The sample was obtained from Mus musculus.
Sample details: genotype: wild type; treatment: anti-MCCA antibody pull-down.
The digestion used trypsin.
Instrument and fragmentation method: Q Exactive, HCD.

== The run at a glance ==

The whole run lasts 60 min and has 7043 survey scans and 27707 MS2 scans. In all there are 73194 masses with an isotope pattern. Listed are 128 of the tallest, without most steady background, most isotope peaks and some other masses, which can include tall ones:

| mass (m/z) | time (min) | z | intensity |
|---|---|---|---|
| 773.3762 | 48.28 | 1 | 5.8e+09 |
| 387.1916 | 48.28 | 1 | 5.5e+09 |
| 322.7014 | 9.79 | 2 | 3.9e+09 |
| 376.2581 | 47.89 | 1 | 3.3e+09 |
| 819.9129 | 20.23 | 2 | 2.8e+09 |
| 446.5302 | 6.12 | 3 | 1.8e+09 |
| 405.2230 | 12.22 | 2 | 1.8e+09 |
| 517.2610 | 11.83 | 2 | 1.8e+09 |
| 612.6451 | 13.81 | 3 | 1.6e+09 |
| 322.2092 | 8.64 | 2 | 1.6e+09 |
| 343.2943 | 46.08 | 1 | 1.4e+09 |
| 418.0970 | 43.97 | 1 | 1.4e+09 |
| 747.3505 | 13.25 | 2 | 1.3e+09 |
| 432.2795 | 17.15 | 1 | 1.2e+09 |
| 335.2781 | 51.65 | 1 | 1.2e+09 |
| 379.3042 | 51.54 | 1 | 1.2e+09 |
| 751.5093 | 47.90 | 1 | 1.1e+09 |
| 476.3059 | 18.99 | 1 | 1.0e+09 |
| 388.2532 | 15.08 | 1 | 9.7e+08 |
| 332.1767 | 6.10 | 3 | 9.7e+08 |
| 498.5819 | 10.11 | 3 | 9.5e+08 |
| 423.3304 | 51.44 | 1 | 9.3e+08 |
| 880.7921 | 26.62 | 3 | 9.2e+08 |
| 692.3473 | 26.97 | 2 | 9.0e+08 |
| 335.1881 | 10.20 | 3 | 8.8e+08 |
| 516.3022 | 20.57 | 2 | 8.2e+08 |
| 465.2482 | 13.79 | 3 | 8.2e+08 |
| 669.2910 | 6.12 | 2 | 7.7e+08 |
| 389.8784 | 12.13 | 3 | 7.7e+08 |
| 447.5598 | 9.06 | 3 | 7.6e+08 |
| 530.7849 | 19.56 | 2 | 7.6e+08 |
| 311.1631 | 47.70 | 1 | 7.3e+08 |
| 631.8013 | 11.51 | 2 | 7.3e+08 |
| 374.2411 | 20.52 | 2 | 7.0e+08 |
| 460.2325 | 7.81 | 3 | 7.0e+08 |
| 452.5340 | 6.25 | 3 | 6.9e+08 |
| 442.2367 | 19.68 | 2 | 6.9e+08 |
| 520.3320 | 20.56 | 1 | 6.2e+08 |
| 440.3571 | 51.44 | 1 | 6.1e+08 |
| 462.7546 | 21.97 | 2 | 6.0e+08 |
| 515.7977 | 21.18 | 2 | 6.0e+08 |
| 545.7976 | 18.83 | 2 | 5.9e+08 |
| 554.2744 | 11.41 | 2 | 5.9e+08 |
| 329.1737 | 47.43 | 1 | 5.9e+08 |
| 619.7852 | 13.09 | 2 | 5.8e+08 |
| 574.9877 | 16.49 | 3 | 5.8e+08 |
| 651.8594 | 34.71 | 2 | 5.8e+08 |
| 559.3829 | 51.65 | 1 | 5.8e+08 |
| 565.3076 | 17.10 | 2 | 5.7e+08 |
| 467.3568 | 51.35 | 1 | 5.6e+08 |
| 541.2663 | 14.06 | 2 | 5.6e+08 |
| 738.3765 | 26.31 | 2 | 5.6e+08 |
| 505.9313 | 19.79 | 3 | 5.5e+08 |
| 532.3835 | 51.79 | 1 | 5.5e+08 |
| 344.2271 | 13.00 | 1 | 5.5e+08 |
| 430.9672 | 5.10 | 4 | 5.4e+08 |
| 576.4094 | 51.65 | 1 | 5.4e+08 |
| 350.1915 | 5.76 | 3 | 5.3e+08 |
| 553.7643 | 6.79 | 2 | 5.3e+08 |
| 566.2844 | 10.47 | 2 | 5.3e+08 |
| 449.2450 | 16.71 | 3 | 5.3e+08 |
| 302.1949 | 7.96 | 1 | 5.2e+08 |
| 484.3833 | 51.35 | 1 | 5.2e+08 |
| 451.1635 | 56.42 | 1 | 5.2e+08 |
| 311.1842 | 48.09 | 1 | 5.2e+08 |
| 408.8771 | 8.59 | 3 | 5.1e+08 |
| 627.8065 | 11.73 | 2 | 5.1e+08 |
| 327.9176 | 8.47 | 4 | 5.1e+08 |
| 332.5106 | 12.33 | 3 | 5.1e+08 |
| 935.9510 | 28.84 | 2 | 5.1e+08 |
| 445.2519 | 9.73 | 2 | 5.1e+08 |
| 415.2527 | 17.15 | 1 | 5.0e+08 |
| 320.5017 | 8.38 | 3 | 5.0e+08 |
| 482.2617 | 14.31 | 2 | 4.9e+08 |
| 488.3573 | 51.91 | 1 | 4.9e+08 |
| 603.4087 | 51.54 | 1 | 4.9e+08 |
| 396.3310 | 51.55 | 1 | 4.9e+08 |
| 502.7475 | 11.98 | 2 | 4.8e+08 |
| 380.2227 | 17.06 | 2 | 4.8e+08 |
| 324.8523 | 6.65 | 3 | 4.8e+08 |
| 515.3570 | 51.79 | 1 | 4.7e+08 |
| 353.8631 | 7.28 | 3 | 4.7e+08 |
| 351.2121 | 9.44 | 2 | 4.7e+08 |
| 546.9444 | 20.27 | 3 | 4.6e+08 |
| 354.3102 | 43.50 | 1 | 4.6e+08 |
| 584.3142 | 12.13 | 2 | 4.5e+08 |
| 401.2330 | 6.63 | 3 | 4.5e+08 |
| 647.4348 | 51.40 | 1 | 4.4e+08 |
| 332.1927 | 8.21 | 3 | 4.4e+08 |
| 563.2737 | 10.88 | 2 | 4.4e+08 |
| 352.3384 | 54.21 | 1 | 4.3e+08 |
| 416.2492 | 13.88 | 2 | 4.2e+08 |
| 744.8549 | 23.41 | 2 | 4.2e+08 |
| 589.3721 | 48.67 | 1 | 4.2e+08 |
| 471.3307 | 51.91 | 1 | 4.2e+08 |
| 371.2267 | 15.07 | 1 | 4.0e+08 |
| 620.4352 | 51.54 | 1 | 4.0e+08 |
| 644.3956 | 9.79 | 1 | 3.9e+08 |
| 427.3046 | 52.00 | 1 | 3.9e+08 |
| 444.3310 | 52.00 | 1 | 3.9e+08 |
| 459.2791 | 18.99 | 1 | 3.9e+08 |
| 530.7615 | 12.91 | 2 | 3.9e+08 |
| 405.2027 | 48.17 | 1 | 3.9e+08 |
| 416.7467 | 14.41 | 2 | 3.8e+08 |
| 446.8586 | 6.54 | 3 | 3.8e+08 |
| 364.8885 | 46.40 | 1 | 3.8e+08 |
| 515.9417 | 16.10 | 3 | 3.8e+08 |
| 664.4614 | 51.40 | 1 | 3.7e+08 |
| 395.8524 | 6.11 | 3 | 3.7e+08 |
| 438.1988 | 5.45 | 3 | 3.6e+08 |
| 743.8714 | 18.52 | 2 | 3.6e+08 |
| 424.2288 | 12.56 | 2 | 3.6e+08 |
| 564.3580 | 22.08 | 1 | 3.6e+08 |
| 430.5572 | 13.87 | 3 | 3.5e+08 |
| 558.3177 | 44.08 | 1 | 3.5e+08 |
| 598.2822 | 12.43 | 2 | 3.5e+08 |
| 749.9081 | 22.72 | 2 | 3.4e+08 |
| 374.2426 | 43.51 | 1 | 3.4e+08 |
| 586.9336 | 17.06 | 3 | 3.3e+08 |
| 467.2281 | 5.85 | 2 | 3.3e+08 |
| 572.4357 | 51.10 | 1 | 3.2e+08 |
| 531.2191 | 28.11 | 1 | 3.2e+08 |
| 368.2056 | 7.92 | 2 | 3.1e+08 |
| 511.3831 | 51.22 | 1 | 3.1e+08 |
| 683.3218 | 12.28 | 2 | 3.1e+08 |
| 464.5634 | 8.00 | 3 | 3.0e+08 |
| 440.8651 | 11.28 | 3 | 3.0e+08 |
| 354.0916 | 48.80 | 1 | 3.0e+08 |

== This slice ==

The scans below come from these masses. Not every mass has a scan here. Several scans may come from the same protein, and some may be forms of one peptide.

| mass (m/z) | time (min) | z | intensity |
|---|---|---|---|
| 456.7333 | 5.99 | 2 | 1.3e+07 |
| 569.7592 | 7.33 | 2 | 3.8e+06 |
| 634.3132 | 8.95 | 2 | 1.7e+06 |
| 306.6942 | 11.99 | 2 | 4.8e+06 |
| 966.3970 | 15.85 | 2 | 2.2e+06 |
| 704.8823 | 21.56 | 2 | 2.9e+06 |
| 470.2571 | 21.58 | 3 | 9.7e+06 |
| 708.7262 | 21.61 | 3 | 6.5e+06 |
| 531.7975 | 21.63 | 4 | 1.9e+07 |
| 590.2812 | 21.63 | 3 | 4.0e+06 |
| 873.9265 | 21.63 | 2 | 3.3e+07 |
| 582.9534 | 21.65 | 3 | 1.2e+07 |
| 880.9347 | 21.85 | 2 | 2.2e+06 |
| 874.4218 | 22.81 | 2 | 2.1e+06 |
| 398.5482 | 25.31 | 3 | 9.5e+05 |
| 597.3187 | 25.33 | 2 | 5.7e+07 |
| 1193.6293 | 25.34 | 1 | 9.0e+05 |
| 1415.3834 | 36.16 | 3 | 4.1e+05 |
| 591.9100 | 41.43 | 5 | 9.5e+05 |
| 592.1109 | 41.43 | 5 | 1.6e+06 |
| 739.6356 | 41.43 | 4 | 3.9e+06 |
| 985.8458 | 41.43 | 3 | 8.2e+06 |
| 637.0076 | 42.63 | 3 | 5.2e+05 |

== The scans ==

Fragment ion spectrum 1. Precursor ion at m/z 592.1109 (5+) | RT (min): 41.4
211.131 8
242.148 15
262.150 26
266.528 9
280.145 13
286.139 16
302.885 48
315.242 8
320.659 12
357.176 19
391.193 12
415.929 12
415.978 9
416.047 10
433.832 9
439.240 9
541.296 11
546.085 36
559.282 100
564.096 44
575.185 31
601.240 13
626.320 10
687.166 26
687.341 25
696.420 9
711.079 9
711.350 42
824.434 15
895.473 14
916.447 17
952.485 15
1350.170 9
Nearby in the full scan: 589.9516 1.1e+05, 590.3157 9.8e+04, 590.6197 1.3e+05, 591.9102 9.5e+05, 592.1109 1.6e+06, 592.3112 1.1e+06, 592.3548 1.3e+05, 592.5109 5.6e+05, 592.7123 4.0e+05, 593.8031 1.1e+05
Labelled peaks:
y2 +SR 262.150
y3 +E 391.193
y5 +PA 559.282
y5^2 280.145
y6 +Q 687.341
y8 +TQ 916.447
b5^2 320.659
b6 +A 711.350
b7 +L 824.434
b8 +A 895.473
b9 +G 952.485
b12^2 +IDA 626.320
IQ internal 242.148
GID internal 286.139
AGID internal 357.176
Likeliest peptide: EHLLM(+15.99)ALAGIDALLIQASYTQQPAESR as its M+1 isotope
Confidence in the match: 0.90

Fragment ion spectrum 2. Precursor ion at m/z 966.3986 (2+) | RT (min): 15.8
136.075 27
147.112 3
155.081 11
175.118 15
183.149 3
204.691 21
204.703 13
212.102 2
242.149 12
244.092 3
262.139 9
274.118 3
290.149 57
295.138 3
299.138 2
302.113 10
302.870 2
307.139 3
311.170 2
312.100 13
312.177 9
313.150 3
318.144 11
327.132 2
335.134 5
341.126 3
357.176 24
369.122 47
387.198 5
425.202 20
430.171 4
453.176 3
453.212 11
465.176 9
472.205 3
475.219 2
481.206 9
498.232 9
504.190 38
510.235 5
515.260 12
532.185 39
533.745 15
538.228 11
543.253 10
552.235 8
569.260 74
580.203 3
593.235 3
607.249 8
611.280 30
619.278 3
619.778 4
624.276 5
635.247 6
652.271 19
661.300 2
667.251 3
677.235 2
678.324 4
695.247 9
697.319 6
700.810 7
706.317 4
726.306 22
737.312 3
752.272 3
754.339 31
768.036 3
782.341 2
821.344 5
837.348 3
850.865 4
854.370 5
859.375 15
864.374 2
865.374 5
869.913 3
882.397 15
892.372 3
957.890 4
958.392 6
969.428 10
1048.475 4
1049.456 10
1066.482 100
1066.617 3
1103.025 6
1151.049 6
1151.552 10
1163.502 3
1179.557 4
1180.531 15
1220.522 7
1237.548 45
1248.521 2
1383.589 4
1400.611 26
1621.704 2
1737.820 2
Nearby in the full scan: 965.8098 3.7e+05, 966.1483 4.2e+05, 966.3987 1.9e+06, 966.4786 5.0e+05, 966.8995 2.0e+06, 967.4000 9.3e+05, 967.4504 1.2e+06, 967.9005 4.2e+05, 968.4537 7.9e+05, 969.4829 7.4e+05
Labelled peaks:
y1 +R 175.118
y2 +H 312.177
y3 +C(+57.02) 472.205
y4 +P 569.260
y5 +Q 697.319
y6 +G 754.339
y7 +Q 882.397
y8 +S 969.428
y9 +P 1066.482
y9^2 533.745
y10 +N 1180.531
y11 +G 1237.548
y11^2 619.278
y12 +Y 1400.611
y12^2 700.810
y13^2 +Y 782.341
y15^2 +PG 859.375
b3 +C(+39.99)AP 312.100
b4 +G 369.122
b5 +Y 532.185
b6 +Y 695.247
b7 +G 752.272
y4-17 552.235
y6-17 737.312
y7-17 865.374
y9-18 1048.475
y9-17 1049.456
y10-17 1163.502
y11-17 1220.522
y12-17 1383.589
y15-17^2 850.865
b6-18 677.235
a4 341.126
a5 504.190
a6 667.251
parent-17^2 957.890
PG internal 155.081
NP internal 212.102
PSQ-18 internal 295.138
YY-28 internal 299.138
PSQ internal 313.150
PGY internal 318.144
YY internal 327.132
YGN internal 335.134
PGYY internal 481.206
PSQGQ internal 498.232
PGYYG internal 538.228
PGYYGN internal 652.271
Y immonium 136.075
y11^2 iso1 619.778
parent-17^2 iso1 958.392
Likeliest peptide: C(+39.99)APGYYGNPSQGQPC(+57.02)HR
Confidence in the match: 0.75
Could also be: something else (confidence 0.25)

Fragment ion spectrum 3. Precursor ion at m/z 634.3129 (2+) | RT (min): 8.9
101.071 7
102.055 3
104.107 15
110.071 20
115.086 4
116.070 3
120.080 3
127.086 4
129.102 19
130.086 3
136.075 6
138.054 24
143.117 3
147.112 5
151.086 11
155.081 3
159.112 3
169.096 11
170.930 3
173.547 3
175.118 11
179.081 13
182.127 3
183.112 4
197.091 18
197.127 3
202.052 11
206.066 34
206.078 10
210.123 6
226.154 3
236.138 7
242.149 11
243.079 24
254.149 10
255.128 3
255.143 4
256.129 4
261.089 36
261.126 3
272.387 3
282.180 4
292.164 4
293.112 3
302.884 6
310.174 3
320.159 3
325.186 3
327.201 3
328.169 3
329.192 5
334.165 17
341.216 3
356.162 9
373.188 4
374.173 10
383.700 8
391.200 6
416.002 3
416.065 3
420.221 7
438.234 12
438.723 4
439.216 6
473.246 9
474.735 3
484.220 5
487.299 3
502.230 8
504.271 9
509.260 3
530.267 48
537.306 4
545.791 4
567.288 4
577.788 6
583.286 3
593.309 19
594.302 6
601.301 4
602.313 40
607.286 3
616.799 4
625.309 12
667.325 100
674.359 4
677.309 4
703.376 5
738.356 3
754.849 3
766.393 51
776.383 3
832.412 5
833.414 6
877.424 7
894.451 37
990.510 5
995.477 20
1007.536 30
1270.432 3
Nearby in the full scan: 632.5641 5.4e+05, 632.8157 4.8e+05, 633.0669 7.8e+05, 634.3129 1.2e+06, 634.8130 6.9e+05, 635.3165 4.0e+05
Labelled peaks:
y1 +R 175.118
y3 +GP 329.192
y5 +GS 473.246
y6 +G 530.267
y7 +H 667.325
y7^2 334.165
y8 +V 766.393
y8^2 383.700
y9 +Q 894.451
y10 +L 1007.536
y10^2 504.271
y11^2 +M(+15.99) 577.788
b2 +(+42.01)-AM(+15.99) 261.089
b3 +L 374.173
b4 +Q 502.230
b5 +V 601.301
b6 +H 738.356
y2-17 255.143
y9-17 877.424
y9-18^2 438.723
y9-17^2 439.216
y10-17 990.510
y11-64^2 545.791
b2-64 197.091
b2-18 243.079
b3-64 310.174
b3-18 356.162
b4-64 438.234
b4-18 484.220
b5-18 583.286
b6-64 674.359
parent-64^2 602.313
parent-18^2 625.309
GP-28 internal 127.086
GP internal 155.081
LQ internal 242.149
M(+15.99)L internal 261.126
LQV internal 341.216
Q immonium 101.071
H immonium 110.071
Likeliest peptide: (+42.01)-AM(+15.99)LQVHGGSGPR
Confidence in the match: 0.60
Could also be: something else (confidence 0.40)

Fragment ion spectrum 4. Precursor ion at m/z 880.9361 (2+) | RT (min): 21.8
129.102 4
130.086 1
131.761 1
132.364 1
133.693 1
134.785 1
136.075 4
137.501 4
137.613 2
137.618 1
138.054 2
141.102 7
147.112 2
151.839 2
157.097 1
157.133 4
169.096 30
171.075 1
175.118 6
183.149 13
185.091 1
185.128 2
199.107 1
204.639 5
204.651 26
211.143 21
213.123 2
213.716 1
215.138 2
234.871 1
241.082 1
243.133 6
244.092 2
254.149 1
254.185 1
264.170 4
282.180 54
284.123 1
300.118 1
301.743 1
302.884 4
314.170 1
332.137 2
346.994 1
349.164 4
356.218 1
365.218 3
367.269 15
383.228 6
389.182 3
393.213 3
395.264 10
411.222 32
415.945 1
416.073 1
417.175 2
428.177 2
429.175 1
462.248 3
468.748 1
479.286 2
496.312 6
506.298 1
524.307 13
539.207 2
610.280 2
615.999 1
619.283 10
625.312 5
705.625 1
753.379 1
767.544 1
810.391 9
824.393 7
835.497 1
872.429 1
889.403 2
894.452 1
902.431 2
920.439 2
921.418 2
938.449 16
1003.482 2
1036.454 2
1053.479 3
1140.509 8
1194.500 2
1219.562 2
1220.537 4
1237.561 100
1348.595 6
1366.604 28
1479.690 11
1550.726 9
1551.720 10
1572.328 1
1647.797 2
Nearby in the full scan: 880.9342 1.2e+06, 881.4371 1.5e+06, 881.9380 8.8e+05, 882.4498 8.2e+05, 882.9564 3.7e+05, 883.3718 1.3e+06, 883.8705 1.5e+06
Labelled peaks:
y1 +R 175.118
y2 +C(+71.04) 349.164
y3 +L 462.248
y4 +Y 625.312
y6 +GQ 810.391
y7 +Q 938.449
y8 +D 1053.479
y9 +S 1140.509
y10 +P 1237.561
y10^2 619.283
y11 +E 1366.604
y12 +I 1479.690
y13 +A 1550.726
y14^2 +P 824.393
b2 +LP 211.143
b3 +A 282.180
b4 +I 395.264
b5 +E 524.307
y2-17 332.137
y7-17 921.418
y8-17 1036.454
y10-18 1219.562
y10-17 1220.537
y10-18^2 610.280
y11-18 1348.595
b3-18 264.170
b5-18 506.298
a2 183.149
a3 254.185
a4 367.269
a5 496.312
PA-28 internal 141.102
PS-28 internal 157.097
AI-28 internal 157.133
PA internal 169.096
PS internal 185.091
AI internal 185.128
IE-28 internal 215.138
IE internal 243.133
DQ internal 244.092
PSD internal 300.118
AIE internal 314.170
PAIE internal 411.222
PSDQ internal 428.177
DQGQ internal 429.175
Y immonium 136.075
y13 iso1 1551.720
Likeliest peptide: LPAIEPSDQGQYLC(+71.04)R
Confidence in the match: 0.90

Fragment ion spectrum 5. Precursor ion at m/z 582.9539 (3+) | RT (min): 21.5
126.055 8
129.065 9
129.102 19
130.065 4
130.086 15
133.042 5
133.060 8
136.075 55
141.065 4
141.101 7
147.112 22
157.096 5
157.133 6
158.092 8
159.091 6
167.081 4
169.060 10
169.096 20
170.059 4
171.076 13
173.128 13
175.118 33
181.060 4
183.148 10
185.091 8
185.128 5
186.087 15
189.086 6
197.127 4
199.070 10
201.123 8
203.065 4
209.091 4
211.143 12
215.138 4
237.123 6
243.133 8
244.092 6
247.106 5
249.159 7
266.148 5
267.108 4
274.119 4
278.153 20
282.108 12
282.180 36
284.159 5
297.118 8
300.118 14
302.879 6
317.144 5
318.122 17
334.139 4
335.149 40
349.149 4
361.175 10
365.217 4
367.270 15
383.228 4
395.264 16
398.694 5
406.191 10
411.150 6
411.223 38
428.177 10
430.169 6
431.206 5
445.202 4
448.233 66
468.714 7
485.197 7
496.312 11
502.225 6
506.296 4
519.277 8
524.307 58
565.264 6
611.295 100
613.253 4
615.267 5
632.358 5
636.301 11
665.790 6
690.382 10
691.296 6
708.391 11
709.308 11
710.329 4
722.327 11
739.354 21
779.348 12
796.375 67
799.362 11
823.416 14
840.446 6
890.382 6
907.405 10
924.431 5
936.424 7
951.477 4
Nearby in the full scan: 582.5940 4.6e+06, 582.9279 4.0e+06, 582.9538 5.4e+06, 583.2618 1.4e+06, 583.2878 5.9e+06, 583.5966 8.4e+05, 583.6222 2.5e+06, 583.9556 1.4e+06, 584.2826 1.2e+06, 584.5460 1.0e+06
Compared with scan 4, the neutral mass is about 14.02 Da lighter. Shared peaks include that scan's b2, b3, b4, b5 and y1. Shifted by that mass: scan 4's y2 to 335.149, y3 to 448.233, y4 to 611.295, y6 to 796.375, y7 to 924.431.
Labelled peaks:
y1 +R 175.118
y2 +C(+57.02) 335.149
y3 +L 448.233
y4 +Y 611.295
y5 +Q 739.354
y6 +G 796.375
y6^2 398.694
y7 +Q 924.431
b2 +LP 211.143
b3 +A 282.180
b4 +I 395.264
b5 +E 524.307
b7 +PS 708.391
b8 +D 823.416
b9 +Q 951.477
y1-17 158.092
y2-17 318.122
y3-17 431.206
y5-17 722.327
y6-17 779.348
y7-17 907.405
b5-18 506.296
b7-18 690.382
a2 183.148
a4 367.270
a5 496.312
PA-28 internal 141.101
PS-28 internal 157.096
AI-28 internal 157.133
PS-18 internal 167.081
PA internal 169.096
PS internal 185.091
AI internal 185.128
QG internal 186.087
SD internal 203.065
IE-28 internal 215.138
IE internal 243.133
DQ internal 244.092
LC(+57.02) internal 274.119
PSD-18 internal 282.108
PSD internal 300.118
GQY internal 349.149
PAIE internal 411.223
PSDQ internal 428.177
PSDQG internal 485.197
PSDQGQ internal 613.253
C(cam) immonium 133.042
Y immonium 136.075
Likeliest peptide: LPAIEPSDQGQYLC(+57.02)R
Confidence in the match: 0.99
Apparently also in the isolation window: ESLSTYEHYASAEMK [z=3] - y1 147.112, y2 278.153, y5 565.264, y6 636.301, y7 799.362, y8 936.424

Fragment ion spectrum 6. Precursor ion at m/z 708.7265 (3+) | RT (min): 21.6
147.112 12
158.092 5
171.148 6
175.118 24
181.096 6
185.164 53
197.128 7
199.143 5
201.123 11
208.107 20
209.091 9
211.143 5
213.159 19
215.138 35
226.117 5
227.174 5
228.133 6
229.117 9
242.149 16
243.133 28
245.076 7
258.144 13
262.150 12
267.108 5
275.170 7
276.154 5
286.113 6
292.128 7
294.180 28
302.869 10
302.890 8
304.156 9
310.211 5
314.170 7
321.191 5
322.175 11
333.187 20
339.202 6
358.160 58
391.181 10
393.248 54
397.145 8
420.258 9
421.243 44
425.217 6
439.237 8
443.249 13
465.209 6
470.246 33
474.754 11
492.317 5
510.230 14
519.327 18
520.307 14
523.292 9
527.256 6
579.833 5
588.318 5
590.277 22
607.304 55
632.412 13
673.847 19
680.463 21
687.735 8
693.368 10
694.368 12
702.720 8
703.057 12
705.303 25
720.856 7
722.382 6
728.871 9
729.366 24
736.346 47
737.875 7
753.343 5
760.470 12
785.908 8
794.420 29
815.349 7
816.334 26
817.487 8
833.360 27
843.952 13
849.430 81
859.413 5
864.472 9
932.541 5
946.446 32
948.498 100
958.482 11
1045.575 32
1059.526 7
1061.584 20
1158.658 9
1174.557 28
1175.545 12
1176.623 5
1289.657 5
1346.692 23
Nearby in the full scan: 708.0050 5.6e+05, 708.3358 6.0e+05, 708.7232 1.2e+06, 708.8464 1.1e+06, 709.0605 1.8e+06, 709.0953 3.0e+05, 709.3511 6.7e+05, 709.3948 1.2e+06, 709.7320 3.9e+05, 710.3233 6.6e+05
Labelled peaks:
y1 +R 175.118
y2 +S 262.150
y3 +A 333.187
y4 +H 470.246
y5 +H 607.304
y5^2 304.156
y6 +E 736.346
y7 +L 849.430
y7^2 425.217
y8 +V 948.498
y8^2 474.754
y9 +I 1061.584
y10^2 +N 588.318
y11 +N 1289.657
y12 +G 1346.692
y12^2 673.847
y13^2 +Q 737.875
y14^2 +L 794.420
y15^2 +V 843.952
b2 +QP 226.117
b3 +L 339.202
y1-17 158.092
y5-17 590.277
y13-18^2 728.871
y13-17^2 729.366
y14-17^2 785.908
b2-18 208.107
b2-17 209.091
b3-18 321.191
b3-17 322.175
b4-18 420.258
b4-17 421.243
b5-18 519.327
b5-17 520.307
b6-18 632.412
b7-18 760.470
b8-18 817.487
b10-18 1045.575
b11-18 1158.658
parent-18^3 702.720
VV-28 internal 171.148
LV-28 internal 185.164
VV internal 199.143
PL internal 211.143
LV internal 213.159
LE-28 internal 215.138
NI internal 228.133
LQ internal 242.149
LE internal 243.133
EH internal 267.108
GNN internal 286.113
PLV internal 310.211
parent-18^3 iso1 703.057
Likeliest peptide: QPLVVLQGNNIVLEHHASR
Confidence in the match: 0.99

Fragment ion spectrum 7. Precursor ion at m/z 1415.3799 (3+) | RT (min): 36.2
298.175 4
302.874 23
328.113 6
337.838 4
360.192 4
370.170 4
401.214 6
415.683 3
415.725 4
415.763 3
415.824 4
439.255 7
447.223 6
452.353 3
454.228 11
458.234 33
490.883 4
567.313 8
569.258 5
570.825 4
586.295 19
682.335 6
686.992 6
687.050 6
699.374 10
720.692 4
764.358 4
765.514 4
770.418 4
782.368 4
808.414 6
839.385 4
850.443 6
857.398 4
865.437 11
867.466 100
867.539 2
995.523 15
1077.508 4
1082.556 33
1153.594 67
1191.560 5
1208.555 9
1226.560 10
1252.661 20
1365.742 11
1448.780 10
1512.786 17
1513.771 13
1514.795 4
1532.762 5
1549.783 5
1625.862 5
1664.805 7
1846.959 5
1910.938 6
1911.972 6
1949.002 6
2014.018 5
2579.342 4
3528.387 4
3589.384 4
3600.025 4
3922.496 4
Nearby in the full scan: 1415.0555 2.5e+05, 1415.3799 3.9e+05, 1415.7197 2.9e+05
Labelled peaks:
y3 +PER 401.214
y4 +G 458.234
y5 +Q 586.295
y6 +L 699.374
y7 +A 770.418
y8 +P 867.466
y9 +Q 995.523
y10 +S 1082.556
y11 +A 1153.594
y12 +V 1252.661
y13 +L 1365.742
y14 +M(+15.99) 1512.786
y15 +I 1625.862
y18 +GN(+0.98)N 1911.972
b8 857.398
b12 1226.560
b15 +PLL 1549.783
b16 +D 1664.805
y5-17 569.258
y8-17 850.443
y14-64 1448.780
y19-64 1949.002
b3-18 360.192
b4-18 447.223
b7-18 782.368
b8-18 839.385
b12-18 1208.555
b15-17 1532.762
SPL internal 298.175
DPD internal 328.113
PQGS internal 370.170
PLLD internal 439.255
PDIQ internal 454.228
PDIQI internal 567.313
Likeliest peptide: YTLSYTAGPQGSPLLDPDIQITGN(+0.98)NIM(+15.99)LVASQPALQGPER as its M+1 isotope
Confidence in the match: 0.35
Could also be: YTLSYTAGPQGSPLLDPDIQITGNN(+0.98)IM(+15.99)LVASQPALQGPER as its M+1 isotope (confidence 0.30); YTLSYTAGPQGSPLLDPDIQITGNNIM(+15.99)LVASQPALQGPER as its M+2 isotope (confidence 0.20); YTLSYTAGPQGSPLLDPDIQ(+0.98)ITGNNIM(+15.99)LVASQPALQGPER as its M+1 isotope (confidence 0.10)
Deamidation and a 13C precursor both add about 1 Da.

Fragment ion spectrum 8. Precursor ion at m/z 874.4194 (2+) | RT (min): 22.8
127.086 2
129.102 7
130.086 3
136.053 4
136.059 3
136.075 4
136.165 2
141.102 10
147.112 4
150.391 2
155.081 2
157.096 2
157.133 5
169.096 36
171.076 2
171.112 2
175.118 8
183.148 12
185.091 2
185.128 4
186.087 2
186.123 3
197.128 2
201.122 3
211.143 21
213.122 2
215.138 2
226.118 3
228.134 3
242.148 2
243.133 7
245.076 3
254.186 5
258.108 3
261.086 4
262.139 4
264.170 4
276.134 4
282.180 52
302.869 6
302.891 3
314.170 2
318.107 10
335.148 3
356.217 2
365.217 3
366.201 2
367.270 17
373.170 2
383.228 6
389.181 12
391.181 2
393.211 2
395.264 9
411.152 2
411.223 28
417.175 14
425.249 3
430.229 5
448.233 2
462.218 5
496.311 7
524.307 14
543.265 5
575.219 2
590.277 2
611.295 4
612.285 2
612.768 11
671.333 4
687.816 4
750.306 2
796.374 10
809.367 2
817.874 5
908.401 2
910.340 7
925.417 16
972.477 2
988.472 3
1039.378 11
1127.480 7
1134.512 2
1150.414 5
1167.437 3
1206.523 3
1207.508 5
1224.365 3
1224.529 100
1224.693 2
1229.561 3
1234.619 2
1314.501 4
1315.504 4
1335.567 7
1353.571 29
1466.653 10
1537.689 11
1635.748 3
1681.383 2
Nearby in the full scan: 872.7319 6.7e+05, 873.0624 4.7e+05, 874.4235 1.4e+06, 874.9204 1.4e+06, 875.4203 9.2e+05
Relative to scan 5, the neutral mass is about 0.98 Da heavier. The peaks in common include that scan's b3, b4, b5, y1, y2, y3, y4 and y6. Shifted by that mass: scan 5's y7 to 925.417.
Labelled peaks:
y1 +R 175.118
y2 +C(+57.02) 335.148
y3 +L 448.233
y4 +Y 611.295
y6 +GQ 796.374
y7 +Q(+0.98) 925.417
y9 +SD 1127.480
y10 +P 1224.529
y10^2 612.768
y11 +E 1353.571
y12 +I 1466.653
y13 +A 1537.689
y14^2 +P 817.874
b2 +LP 211.143
b3 +A 282.180
b4 +I 395.264
b5 +E 524.307
y10-18 1206.523
y10-17 1207.508
y11-18 1335.567
y14-17^2 809.367
b3-18 264.170
a2 183.148
a3 254.186
a4 367.270
a5 496.311
PA-28 internal 141.102
PS-28 internal 157.096
AI-28 internal 157.133
PA internal 169.096
PS internal 185.091
AI internal 185.128
GQ internal 186.087
IE-28 internal 215.138
IE internal 243.133
DQ(+0.98) internal 245.076
AIE internal 314.170
PAIE internal 411.223
Y immonium 136.075
Likeliest peptide: LPAIEPSDQ(+0.98)GQYLC(+57.02)R
Confidence in the match: 0.95

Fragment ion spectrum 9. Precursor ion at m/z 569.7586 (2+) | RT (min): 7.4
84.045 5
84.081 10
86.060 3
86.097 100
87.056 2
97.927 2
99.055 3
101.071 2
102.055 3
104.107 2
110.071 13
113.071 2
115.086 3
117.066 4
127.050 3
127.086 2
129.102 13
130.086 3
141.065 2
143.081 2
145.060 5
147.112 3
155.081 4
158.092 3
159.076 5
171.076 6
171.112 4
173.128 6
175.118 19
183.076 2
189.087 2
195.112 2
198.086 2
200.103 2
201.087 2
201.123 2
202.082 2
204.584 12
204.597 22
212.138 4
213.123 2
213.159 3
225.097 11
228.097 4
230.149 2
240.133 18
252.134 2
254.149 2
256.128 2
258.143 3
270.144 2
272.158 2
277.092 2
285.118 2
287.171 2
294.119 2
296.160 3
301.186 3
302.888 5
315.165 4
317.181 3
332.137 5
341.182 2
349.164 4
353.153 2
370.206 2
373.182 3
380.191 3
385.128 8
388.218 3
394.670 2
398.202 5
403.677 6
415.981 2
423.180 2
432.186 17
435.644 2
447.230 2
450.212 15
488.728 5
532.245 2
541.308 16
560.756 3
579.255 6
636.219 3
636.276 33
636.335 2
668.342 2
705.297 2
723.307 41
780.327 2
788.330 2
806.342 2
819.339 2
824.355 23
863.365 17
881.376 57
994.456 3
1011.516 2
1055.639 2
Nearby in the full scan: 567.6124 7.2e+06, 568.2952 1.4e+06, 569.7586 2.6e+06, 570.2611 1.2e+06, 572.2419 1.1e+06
Labelled peaks:
y1 +R 175.118
y2 +C(+71.04) 349.164
y3 +T 450.212
y4 +E 579.255
y5 +G 636.276
y6 +S 723.307
y7 +T 824.355
y8 +G 881.376
y9 +L 994.456
b2 +GS 145.060
b3 +L 258.143
b4 +G 315.165
y1-17 158.092
y2-17 332.137
y6-18 705.297
y6-18^2 353.153
y7-18 806.342
y7-18^2 403.677
y8-18 863.365
y8-18^2 432.186
y9-18^2 488.728
y10-18^2 532.245
b2-18 127.050
b3-18 240.133
b5-18 398.202
a2 117.066
a3 230.149
a4 287.171
parent-18^2 560.756
GT-18 internal 141.065
GT internal 159.076
TS-18 internal 171.076
LG internal 171.112
SL-28 internal 173.128
TS internal 189.087
SL internal 201.123
LGT-18 internal 254.149
LGT internal 272.158
E-18 immonium 84.045
L/I immonium 86.097
E immonium 102.055
Likeliest peptide: GSLGTSGETC(+71.04)R
Confidence in the match: 0.90

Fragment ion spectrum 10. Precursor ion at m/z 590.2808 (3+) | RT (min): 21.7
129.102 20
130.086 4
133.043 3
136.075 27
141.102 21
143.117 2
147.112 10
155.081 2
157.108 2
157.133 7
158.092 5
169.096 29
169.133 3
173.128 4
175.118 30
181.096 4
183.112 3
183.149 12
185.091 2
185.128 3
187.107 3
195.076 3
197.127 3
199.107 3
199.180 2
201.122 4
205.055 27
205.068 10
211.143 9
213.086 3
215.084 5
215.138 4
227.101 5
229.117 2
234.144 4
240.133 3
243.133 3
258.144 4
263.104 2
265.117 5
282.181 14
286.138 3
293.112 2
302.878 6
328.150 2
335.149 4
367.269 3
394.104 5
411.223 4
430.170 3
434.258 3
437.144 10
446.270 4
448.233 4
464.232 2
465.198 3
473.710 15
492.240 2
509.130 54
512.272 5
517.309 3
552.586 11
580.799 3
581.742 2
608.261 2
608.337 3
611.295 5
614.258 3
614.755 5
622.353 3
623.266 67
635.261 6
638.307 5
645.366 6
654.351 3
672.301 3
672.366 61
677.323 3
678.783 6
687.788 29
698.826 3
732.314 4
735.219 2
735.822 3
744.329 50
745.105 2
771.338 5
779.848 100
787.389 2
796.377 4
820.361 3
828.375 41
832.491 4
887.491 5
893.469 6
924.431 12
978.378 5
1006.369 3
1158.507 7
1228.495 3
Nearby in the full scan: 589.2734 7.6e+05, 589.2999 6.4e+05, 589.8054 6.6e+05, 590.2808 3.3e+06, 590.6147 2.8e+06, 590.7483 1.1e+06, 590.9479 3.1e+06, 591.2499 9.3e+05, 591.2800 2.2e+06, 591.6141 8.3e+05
Relative to scan 5, the neutral mass is about 21.98 Da heavier. Shared peaks include that scan's b2, b3, y1, y2, y3, y4, y6 and y7.
Labelled peaks:
y1 +R 175.118
y2 +C(+57.02) 335.149
y3 +L 448.233
y4 +Y 611.295
y6 +GQ 796.377
y7 +Q 924.431
y10^2 +PSD(+21.98) 623.266
y11^2 +E 687.788
y12^2 +I 744.329
y13^2 +A 779.848
y14^2 +P 828.375
y14^3 552.586
b2 +LP 211.143
b3 +A 282.181
y1-18 157.108
y1-17 158.092
y10-17 1228.495
y10-18^2 614.258
y10-17^2 614.755
y11-18^2 678.783
y12-17^2 735.822
y13-17^2 771.338
a2 183.149
PA-28 internal 141.102
AI-28 internal 157.133
PA internal 169.096
PS internal 185.091
AI internal 185.128
EP-28 internal 199.107
IE-28 internal 215.138
EP internal 227.101
IE internal 243.133
PAIE internal 411.223
C(cam) immonium 133.043
Y immonium 136.075
Likeliest peptide: LPAIEPSDQGQYLC(+57.02)R and a sodium ion in place of a proton (+21.982 Da), position not fixed by the fragments
Confidence in the match: 0.90

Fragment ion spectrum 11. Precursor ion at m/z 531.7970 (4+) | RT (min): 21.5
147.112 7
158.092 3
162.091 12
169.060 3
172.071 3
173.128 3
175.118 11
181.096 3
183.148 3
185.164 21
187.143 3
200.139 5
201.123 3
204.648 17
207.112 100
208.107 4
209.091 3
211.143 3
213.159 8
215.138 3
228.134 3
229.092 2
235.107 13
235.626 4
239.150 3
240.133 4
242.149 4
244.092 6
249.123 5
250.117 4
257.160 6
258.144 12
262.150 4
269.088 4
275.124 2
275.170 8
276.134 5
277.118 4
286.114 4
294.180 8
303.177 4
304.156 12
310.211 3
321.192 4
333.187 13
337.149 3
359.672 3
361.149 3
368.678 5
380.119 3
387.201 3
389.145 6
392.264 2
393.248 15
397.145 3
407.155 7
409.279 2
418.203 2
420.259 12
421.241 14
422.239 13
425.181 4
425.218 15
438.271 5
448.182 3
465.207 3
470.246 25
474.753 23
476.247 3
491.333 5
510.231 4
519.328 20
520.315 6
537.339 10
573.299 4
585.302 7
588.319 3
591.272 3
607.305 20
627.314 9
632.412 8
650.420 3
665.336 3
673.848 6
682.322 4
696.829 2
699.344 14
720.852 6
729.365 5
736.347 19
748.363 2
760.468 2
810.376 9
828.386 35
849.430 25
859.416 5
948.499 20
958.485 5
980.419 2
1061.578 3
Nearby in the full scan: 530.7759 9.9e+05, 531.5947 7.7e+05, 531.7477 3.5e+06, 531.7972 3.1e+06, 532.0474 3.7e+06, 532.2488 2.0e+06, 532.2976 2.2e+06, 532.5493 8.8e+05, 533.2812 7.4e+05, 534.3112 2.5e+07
Same neutral mass as scan 6, in a different charge state and at about the same time. Recurring here: scan 6's y6, y7, y7^2, y8, y8^2, y9, y10^2 and y12^2.
Labelled peaks:
y1 +R 175.118
y2 +S 262.150
y3 +A 333.187
y4 +H 470.246
y4^2 235.626
y5 +H 607.305
y5^2 304.156
y6 +E 736.347
y6^2 368.678
y7 +L 849.430
y7^2 425.218
y8 +V 948.499
y8^2 474.753
y9 +I 1061.578
y10^2 +N 588.319
y12^2 +GN 673.848
b4 438.271
b5 +V 537.339
b6 +L 650.420
y1-17 158.092
y6-18^2 359.672
y12-17^2 665.336
y13-17^2 729.365
b2-18 208.107
b2-17 209.091
b3-18 321.192
b4-18 420.259
b4-17 421.241
b5-18 519.328
b5-17 520.315
b6-18 632.412
b7-18 760.468
GNN internal 286.114
PLV internal 310.211
PLVV internal 409.279
Likeliest peptide: QPLVVLQGNNIVLEHHASR
Confidence in the match: 0.99

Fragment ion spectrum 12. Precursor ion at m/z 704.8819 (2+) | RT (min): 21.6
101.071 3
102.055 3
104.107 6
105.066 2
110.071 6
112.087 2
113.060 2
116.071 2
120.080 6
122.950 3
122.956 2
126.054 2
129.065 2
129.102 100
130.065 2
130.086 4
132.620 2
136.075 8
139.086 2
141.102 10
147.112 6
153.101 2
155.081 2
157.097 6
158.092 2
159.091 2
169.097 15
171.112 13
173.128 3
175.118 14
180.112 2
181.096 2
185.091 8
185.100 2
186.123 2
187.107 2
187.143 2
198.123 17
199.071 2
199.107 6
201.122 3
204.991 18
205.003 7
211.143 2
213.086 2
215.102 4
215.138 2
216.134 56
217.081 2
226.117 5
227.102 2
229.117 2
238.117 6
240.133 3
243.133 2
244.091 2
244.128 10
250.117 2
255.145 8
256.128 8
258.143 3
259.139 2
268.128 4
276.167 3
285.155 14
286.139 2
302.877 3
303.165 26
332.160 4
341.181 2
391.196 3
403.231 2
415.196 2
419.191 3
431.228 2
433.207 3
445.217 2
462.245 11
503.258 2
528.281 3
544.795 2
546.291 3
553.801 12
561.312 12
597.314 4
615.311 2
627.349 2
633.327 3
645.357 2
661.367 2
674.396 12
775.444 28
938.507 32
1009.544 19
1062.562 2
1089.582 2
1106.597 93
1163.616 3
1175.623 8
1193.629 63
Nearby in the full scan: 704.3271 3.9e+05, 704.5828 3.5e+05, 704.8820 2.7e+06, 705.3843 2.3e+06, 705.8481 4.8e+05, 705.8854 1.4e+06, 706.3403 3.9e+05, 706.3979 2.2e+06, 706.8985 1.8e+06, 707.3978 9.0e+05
Labelled peaks:
y1 +R 175.118
y2 +T 276.167
y3 +W 462.245
y4 +V 561.312
y5 +L 674.396
y6 +T 775.444
y7 +Y 938.507
y8 +A 1009.544
y9 +P 1106.597
y9^2 553.801
y10 +S 1193.629
y10^2 597.314
y11^2 +K 661.367
b2 +SK 216.134
b3 +S 303.165
y1-17 158.092
y2-17 259.139
y3-17 445.217
y9-18^2 544.795
y10-18 1175.623
b2-18 198.123
b2-17 199.107
b3-18 285.155
b3-17 286.139
PA-28 internal 141.102
SP-28 internal 157.097
PA internal 169.097
SP internal 185.091
TL-28 internal 187.143
TL internal 215.138
SPA-18 internal 238.117
SPA internal 256.128
PAY internal 332.160
SPAY internal 419.191
PAYT internal 433.207
PAYTL internal 546.291
PAYTLV internal 645.357
R-17 immonium 112.087
Y immonium 136.075
W immonium 159.091
Likeliest peptide: SKSPAYTLVWTR
Confidence in the match: 0.99

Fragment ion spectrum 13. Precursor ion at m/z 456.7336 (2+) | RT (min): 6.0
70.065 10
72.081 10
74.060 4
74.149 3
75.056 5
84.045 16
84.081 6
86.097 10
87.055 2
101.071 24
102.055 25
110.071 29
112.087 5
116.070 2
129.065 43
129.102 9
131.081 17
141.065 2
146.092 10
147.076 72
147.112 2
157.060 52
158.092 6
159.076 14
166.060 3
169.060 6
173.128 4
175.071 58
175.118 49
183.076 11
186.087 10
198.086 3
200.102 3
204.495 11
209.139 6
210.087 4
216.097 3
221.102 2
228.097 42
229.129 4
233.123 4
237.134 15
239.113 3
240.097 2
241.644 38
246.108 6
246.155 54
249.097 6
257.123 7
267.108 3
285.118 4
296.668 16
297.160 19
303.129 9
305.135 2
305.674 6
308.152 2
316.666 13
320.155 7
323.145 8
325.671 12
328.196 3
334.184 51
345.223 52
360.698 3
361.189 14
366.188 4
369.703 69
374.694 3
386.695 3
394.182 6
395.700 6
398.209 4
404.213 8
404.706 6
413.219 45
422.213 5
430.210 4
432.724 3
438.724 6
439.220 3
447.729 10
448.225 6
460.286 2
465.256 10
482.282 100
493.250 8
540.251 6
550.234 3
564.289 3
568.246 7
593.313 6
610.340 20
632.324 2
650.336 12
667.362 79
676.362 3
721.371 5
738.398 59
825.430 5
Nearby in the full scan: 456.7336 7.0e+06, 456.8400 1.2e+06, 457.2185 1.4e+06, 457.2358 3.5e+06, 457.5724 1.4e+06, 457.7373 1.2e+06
Labelled peaks:
y1 +R 175.118
y2 +A 246.155
y3 +V 345.223
y4 +H 482.282
y4^2 241.644
y5 +Q 610.340
y5^2 305.674
y6 +G 667.362
y6^2 334.184
y7 +A 738.398
y7^2 369.703
y8 +S 825.430
y8^2 413.219
b2 +SS 175.071
b3 +A 246.108
b4 +G 303.129
b6 +QH 568.246
y1-17 158.092
y2-17 229.129
y3-17 328.196
y4-17 465.256
y5-17 593.313
y5-17^2 297.160
y6-17 650.336
y6-17^2 325.671
y7-17 721.371
y7-17^2 361.189
y8-18^2 404.213
y8-17^2 404.706
b2-18 157.060
b3-18 228.097
b4-18 285.118
b6-18 550.234
a2 147.076
a6 540.251
parent-18^2 447.729
parent-17^2 448.225
AG internal 129.065
SA-28 internal 131.081
SA-18 internal 141.065
SA internal 159.076
GQ internal 186.087
SAG-18 internal 198.086
HV-28 internal 209.139
SAG internal 216.097
HV internal 237.134
AGQ internal 257.123
GQH internal 323.145
AGQH internal 394.182
GQHV internal 422.213
V immonium 72.081
Q-17 immonium 84.045
Q immonium 101.071
H immonium 110.071
R-17 immonium 112.087
Likeliest peptide: SSAGQHVAR
Confidence in the match: 0.99

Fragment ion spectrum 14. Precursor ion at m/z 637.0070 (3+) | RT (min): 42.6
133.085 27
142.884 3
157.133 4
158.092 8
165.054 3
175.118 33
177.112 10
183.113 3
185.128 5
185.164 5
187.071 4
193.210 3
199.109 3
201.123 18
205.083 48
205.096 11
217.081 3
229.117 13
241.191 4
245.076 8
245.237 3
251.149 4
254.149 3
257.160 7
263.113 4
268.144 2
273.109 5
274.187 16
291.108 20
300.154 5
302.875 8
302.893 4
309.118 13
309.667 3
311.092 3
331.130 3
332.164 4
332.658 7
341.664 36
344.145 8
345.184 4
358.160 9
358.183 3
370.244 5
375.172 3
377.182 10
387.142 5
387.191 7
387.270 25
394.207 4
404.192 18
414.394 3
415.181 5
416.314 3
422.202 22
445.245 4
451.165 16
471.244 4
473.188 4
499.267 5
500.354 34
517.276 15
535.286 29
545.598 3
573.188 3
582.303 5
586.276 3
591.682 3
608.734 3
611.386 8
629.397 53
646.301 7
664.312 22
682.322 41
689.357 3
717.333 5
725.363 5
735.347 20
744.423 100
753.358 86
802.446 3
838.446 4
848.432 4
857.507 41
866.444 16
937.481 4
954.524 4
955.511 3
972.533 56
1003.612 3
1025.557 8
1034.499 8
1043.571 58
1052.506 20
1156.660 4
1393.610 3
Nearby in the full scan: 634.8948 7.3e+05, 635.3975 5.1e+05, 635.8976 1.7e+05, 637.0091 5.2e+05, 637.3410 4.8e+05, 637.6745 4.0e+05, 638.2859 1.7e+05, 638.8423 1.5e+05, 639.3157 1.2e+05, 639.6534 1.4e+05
Labelled peaks:
y1 +R 175.118
y2 +V 274.187
y3 +L 387.270
y4 +L 500.354
y5 +E 629.397
y6 +D 744.423
y7 +L 857.507
y8 +D 972.533
y9 +A 1043.571
y10 +L 1156.660
b2 +(+42.01)-EH 309.118
b3 +L 422.202
b4 +L 535.286
b4^2 268.144
b5 +M(+15.99) 682.322
b5^2 341.664
b6 +A 753.358
b6^2 377.182
b7 +L 866.444
b8 +A 937.481
b9 +D 1052.506
y1-17 158.092
y2-17 257.160
y3-17 370.244
y5-18 611.386
y8-18 954.524
y8-17 955.511
y9-18 1025.557
b2-18 291.108
b3-18 404.192
b4-18 517.276
b5-18 664.312
b5-18^2 332.658
b6-64 689.357
b6-18 735.347
b7-64 802.446
b7-18 848.432
b9-18 1034.499
a3 394.207
a6 725.363
a7 838.446
AL-28 internal 157.133
AL internal 185.128
AD internal 187.071
DL-28 internal 201.123
DE-28 internal 217.081
DL internal 229.117
DE internal 245.076
HL internal 251.149
LAD internal 300.154
LM(+15.99)A internal 332.164
DLD internal 344.145
LDE internal 358.160
ADLD internal 415.181
LLM(+15.99)A internal 445.245
LDEL internal 471.244
DLDE internal 473.188
Likeliest peptide: (+42.01)-EHLLM(+15.99)ALADLDELLVR
Confidence in the match: 0.80
Could also be: something else (confidence 0.20)

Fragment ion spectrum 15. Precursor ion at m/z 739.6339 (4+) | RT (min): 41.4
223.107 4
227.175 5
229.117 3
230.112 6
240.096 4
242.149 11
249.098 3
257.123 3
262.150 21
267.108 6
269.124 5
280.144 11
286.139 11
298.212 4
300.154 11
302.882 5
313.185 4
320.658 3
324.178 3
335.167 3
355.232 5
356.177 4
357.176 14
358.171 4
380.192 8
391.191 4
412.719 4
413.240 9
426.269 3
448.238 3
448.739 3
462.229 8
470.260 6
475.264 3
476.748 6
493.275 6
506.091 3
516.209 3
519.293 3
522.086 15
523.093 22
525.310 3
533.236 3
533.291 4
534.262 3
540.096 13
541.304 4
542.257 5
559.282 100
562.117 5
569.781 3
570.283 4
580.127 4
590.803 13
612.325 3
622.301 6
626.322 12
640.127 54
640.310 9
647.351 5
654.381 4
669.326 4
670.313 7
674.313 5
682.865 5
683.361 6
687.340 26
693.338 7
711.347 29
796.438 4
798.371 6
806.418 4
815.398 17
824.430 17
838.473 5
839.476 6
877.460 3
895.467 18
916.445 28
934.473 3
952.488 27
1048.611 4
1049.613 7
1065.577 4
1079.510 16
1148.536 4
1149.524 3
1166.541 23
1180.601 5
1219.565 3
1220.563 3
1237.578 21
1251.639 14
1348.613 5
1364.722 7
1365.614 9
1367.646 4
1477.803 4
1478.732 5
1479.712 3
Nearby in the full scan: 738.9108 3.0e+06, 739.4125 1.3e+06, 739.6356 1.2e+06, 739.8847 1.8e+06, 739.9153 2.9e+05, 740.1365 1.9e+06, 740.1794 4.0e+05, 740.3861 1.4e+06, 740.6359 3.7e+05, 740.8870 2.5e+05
Labelled peaks:
y2 +SR 262.150
y3 +E 391.191
y4 +A 462.229
y5 +P 559.282
y5^2 280.144
y6 +Q 687.340
y7 +Q 815.398
y8 +T 916.445
y9 +Y 1079.510
y10 +S 1166.541
y11 +A 1237.578
b2 +EH 267.108
b3 +L 380.192
b4 +L 493.275
b5 +M(+15.99) 640.310
b5^2 320.658
b6 +A 711.347
b6^2 356.177
b7 +L 824.430
b7^2 412.719
b8 +A 895.467
b8^2 448.238
b9 +G 952.488
b9^2 476.748
b10 +I 1065.577
b10^2 533.291
b11 +D 1180.601
b11^2 590.803
b12 +A 1251.639
b12^2 626.322
b13 +L 1364.722
b13^2 682.865
b14 +L 1477.803
y4-17^2 223.107
y5-17 542.257
y6-18 669.326
y6-17 670.313
y6-18^2 335.167
y7-17 798.371
y10-18 1148.536
y11-18 1219.565
y12-17 1348.613
y12-18^2 674.313
b2-18 249.098
b4-18 475.264
b5-18 622.301
b6-64 647.351
b6-18 693.338
b7-18 806.418
b8-18 877.460
b9-18 934.473
a7 796.438
LL internal 227.175
ID internal 229.117
TQ internal 230.112
IQ internal 242.149
QQ internal 257.123
GID internal 286.139
ALL internal 298.212
IDA internal 300.154
IQA internal 313.185
LIQ internal 355.232
AGID internal 357.176
TQQ internal 358.171
IDAL internal 413.240
LIQA internal 426.269
b8^2 iso1 448.739
b13^2 iso1 683.361
y11-18 iso1 1220.563
Likeliest peptide: EHLLM(+15.99)ALAGIDALLIQASYTQQPAESR
Confidence in the match: 0.98

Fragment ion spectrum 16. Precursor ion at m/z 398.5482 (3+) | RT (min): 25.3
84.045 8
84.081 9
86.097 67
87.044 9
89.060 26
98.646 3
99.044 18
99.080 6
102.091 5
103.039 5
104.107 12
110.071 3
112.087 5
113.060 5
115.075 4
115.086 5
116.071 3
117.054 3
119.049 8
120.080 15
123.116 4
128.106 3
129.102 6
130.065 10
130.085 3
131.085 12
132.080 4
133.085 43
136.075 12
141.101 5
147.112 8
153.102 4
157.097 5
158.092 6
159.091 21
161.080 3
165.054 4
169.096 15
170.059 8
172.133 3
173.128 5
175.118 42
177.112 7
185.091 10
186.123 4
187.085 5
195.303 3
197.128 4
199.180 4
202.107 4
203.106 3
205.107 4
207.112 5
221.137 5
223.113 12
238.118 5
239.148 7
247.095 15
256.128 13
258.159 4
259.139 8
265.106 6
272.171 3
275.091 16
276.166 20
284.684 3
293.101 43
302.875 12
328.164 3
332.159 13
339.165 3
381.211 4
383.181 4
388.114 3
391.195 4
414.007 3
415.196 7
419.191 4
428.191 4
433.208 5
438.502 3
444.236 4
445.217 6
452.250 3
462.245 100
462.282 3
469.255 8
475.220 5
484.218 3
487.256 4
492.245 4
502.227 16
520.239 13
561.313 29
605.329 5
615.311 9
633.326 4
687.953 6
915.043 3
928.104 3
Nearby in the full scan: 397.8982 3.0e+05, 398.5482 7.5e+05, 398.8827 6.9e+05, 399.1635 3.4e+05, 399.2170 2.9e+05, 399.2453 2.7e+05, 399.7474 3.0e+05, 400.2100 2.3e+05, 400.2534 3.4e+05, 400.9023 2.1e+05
Against scan 12, the neutral mass is about 215.13 Da lighter. The peaks in common include that scan's y1, y2, y3 and y4.
Labelled peaks:
y1 +R 175.118
y2 +T 276.166
y3 +W 462.245
y4 +V 561.313
b2 +SP 185.091
b3 +A 256.128
b4 +Y 419.191
b5 +T 520.239
b6 +L 633.326
y1-17 158.092
y2-17 259.139
y3-18 444.236
y3-17 445.217
y3-17^2 223.113
b3-18 238.118
b5-18 502.227
b6-18 615.311
a2 157.097
a4 391.195
a5 492.245
a6 605.329
PA-28 internal 141.101
PA internal 169.096
PAY internal 332.159
PAYT internal 433.208
L/I immonium 86.097
R-17 immonium 112.087
Y immonium 136.075
W immonium 159.091
Likeliest peptide: SPAYTLVWTR
Confidence in the match: 0.99

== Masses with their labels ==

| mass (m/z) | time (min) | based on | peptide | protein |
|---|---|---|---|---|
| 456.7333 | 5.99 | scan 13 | SSAGQHVAR | Hspg2 |
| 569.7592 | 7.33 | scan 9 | GSLGTSGETC(+71.04)R | Hspg2 |
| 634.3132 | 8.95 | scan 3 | (+42.01)-AM(+15.99)LQVHGGSGPR (uncertain) | Hspg2, if the peptide is right |
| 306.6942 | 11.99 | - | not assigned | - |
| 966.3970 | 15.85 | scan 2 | C(+39.99)APGYYGNPSQGQPC(+57.02)HR (uncertain) | Hspg2, if the peptide is right |
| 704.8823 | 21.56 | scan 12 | SKSPAYTLVWTR | Hspg2 |
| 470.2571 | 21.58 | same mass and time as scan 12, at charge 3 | SKSPAYTLVWTR | Hspg2 |
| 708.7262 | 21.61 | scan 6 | QPLVVLQGNNIVLEHHASR | Hspg2 |
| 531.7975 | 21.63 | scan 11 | QPLVVLQGNNIVLEHHASR | Hspg2 |
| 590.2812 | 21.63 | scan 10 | LPAIEPSDQGQYLC(+57.02)R with a sodium ion in place of a proton (+21.982 Da); the site is not settled | Hspg2 |
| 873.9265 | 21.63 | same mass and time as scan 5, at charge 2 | LPAIEPSDQGQYLC(+57.02)R | Hspg2 |
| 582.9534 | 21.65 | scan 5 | LPAIEPSDQGQYLC(+57.02)R | Hspg2 |
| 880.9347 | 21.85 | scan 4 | LPAIEPSDQGQYLC(+71.04)R | Hspg2 |
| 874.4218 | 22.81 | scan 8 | LPAIEPSDQ(+0.98)GQYLC(+57.02)R | Hspg2 |
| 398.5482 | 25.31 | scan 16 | SPAYTLVWTR | Hspg2 |
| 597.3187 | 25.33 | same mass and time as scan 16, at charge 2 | SPAYTLVWTR | Hspg2 |
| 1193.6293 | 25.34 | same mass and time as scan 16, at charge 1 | SPAYTLVWTR | Hspg2 |
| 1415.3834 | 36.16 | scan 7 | YTLSYTAGPQGSPLLDPDIQITGN(+0.98)NIM(+15.99)LVASQPALQGPER as its M+1 isotope (uncertain) | Hspg2 |
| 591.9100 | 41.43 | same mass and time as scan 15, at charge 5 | EHLLM(+15.99)ALAGIDALLIQASYTQQPAESR | Hspg2 |
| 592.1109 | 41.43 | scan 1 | EHLLM(+15.99)ALAGIDALLIQASYTQQPAESR as its M+1 isotope | Hspg2 |
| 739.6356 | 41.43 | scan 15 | EHLLM(+15.99)ALAGIDALLIQASYTQQPAESR | Hspg2 |
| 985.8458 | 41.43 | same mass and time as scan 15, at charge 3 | EHLLM(+15.99)ALAGIDALLIQASYTQQPAESR | Hspg2 |
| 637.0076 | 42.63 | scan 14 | (+42.01)-EHLLM(+15.99)ALADLDELLVR (uncertain) | Hspg2, if the peptide is right |

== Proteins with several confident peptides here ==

- Scans 1, 4, 5, 6, 7, 8, 9, 10, 11, 12, 13, 15 and 16: 8 peptides of Basement membrane-specific heparan sulfate proteoglycan core protein (Hspg2, Q05793). These scans cover residues 883-893, 1027-1045, 1075-1101, 1417-1456, 1796-1807, 1919-1933 and 1936-1944 of its 3707 residues. Scans 2, 3 and 14 may belong here too.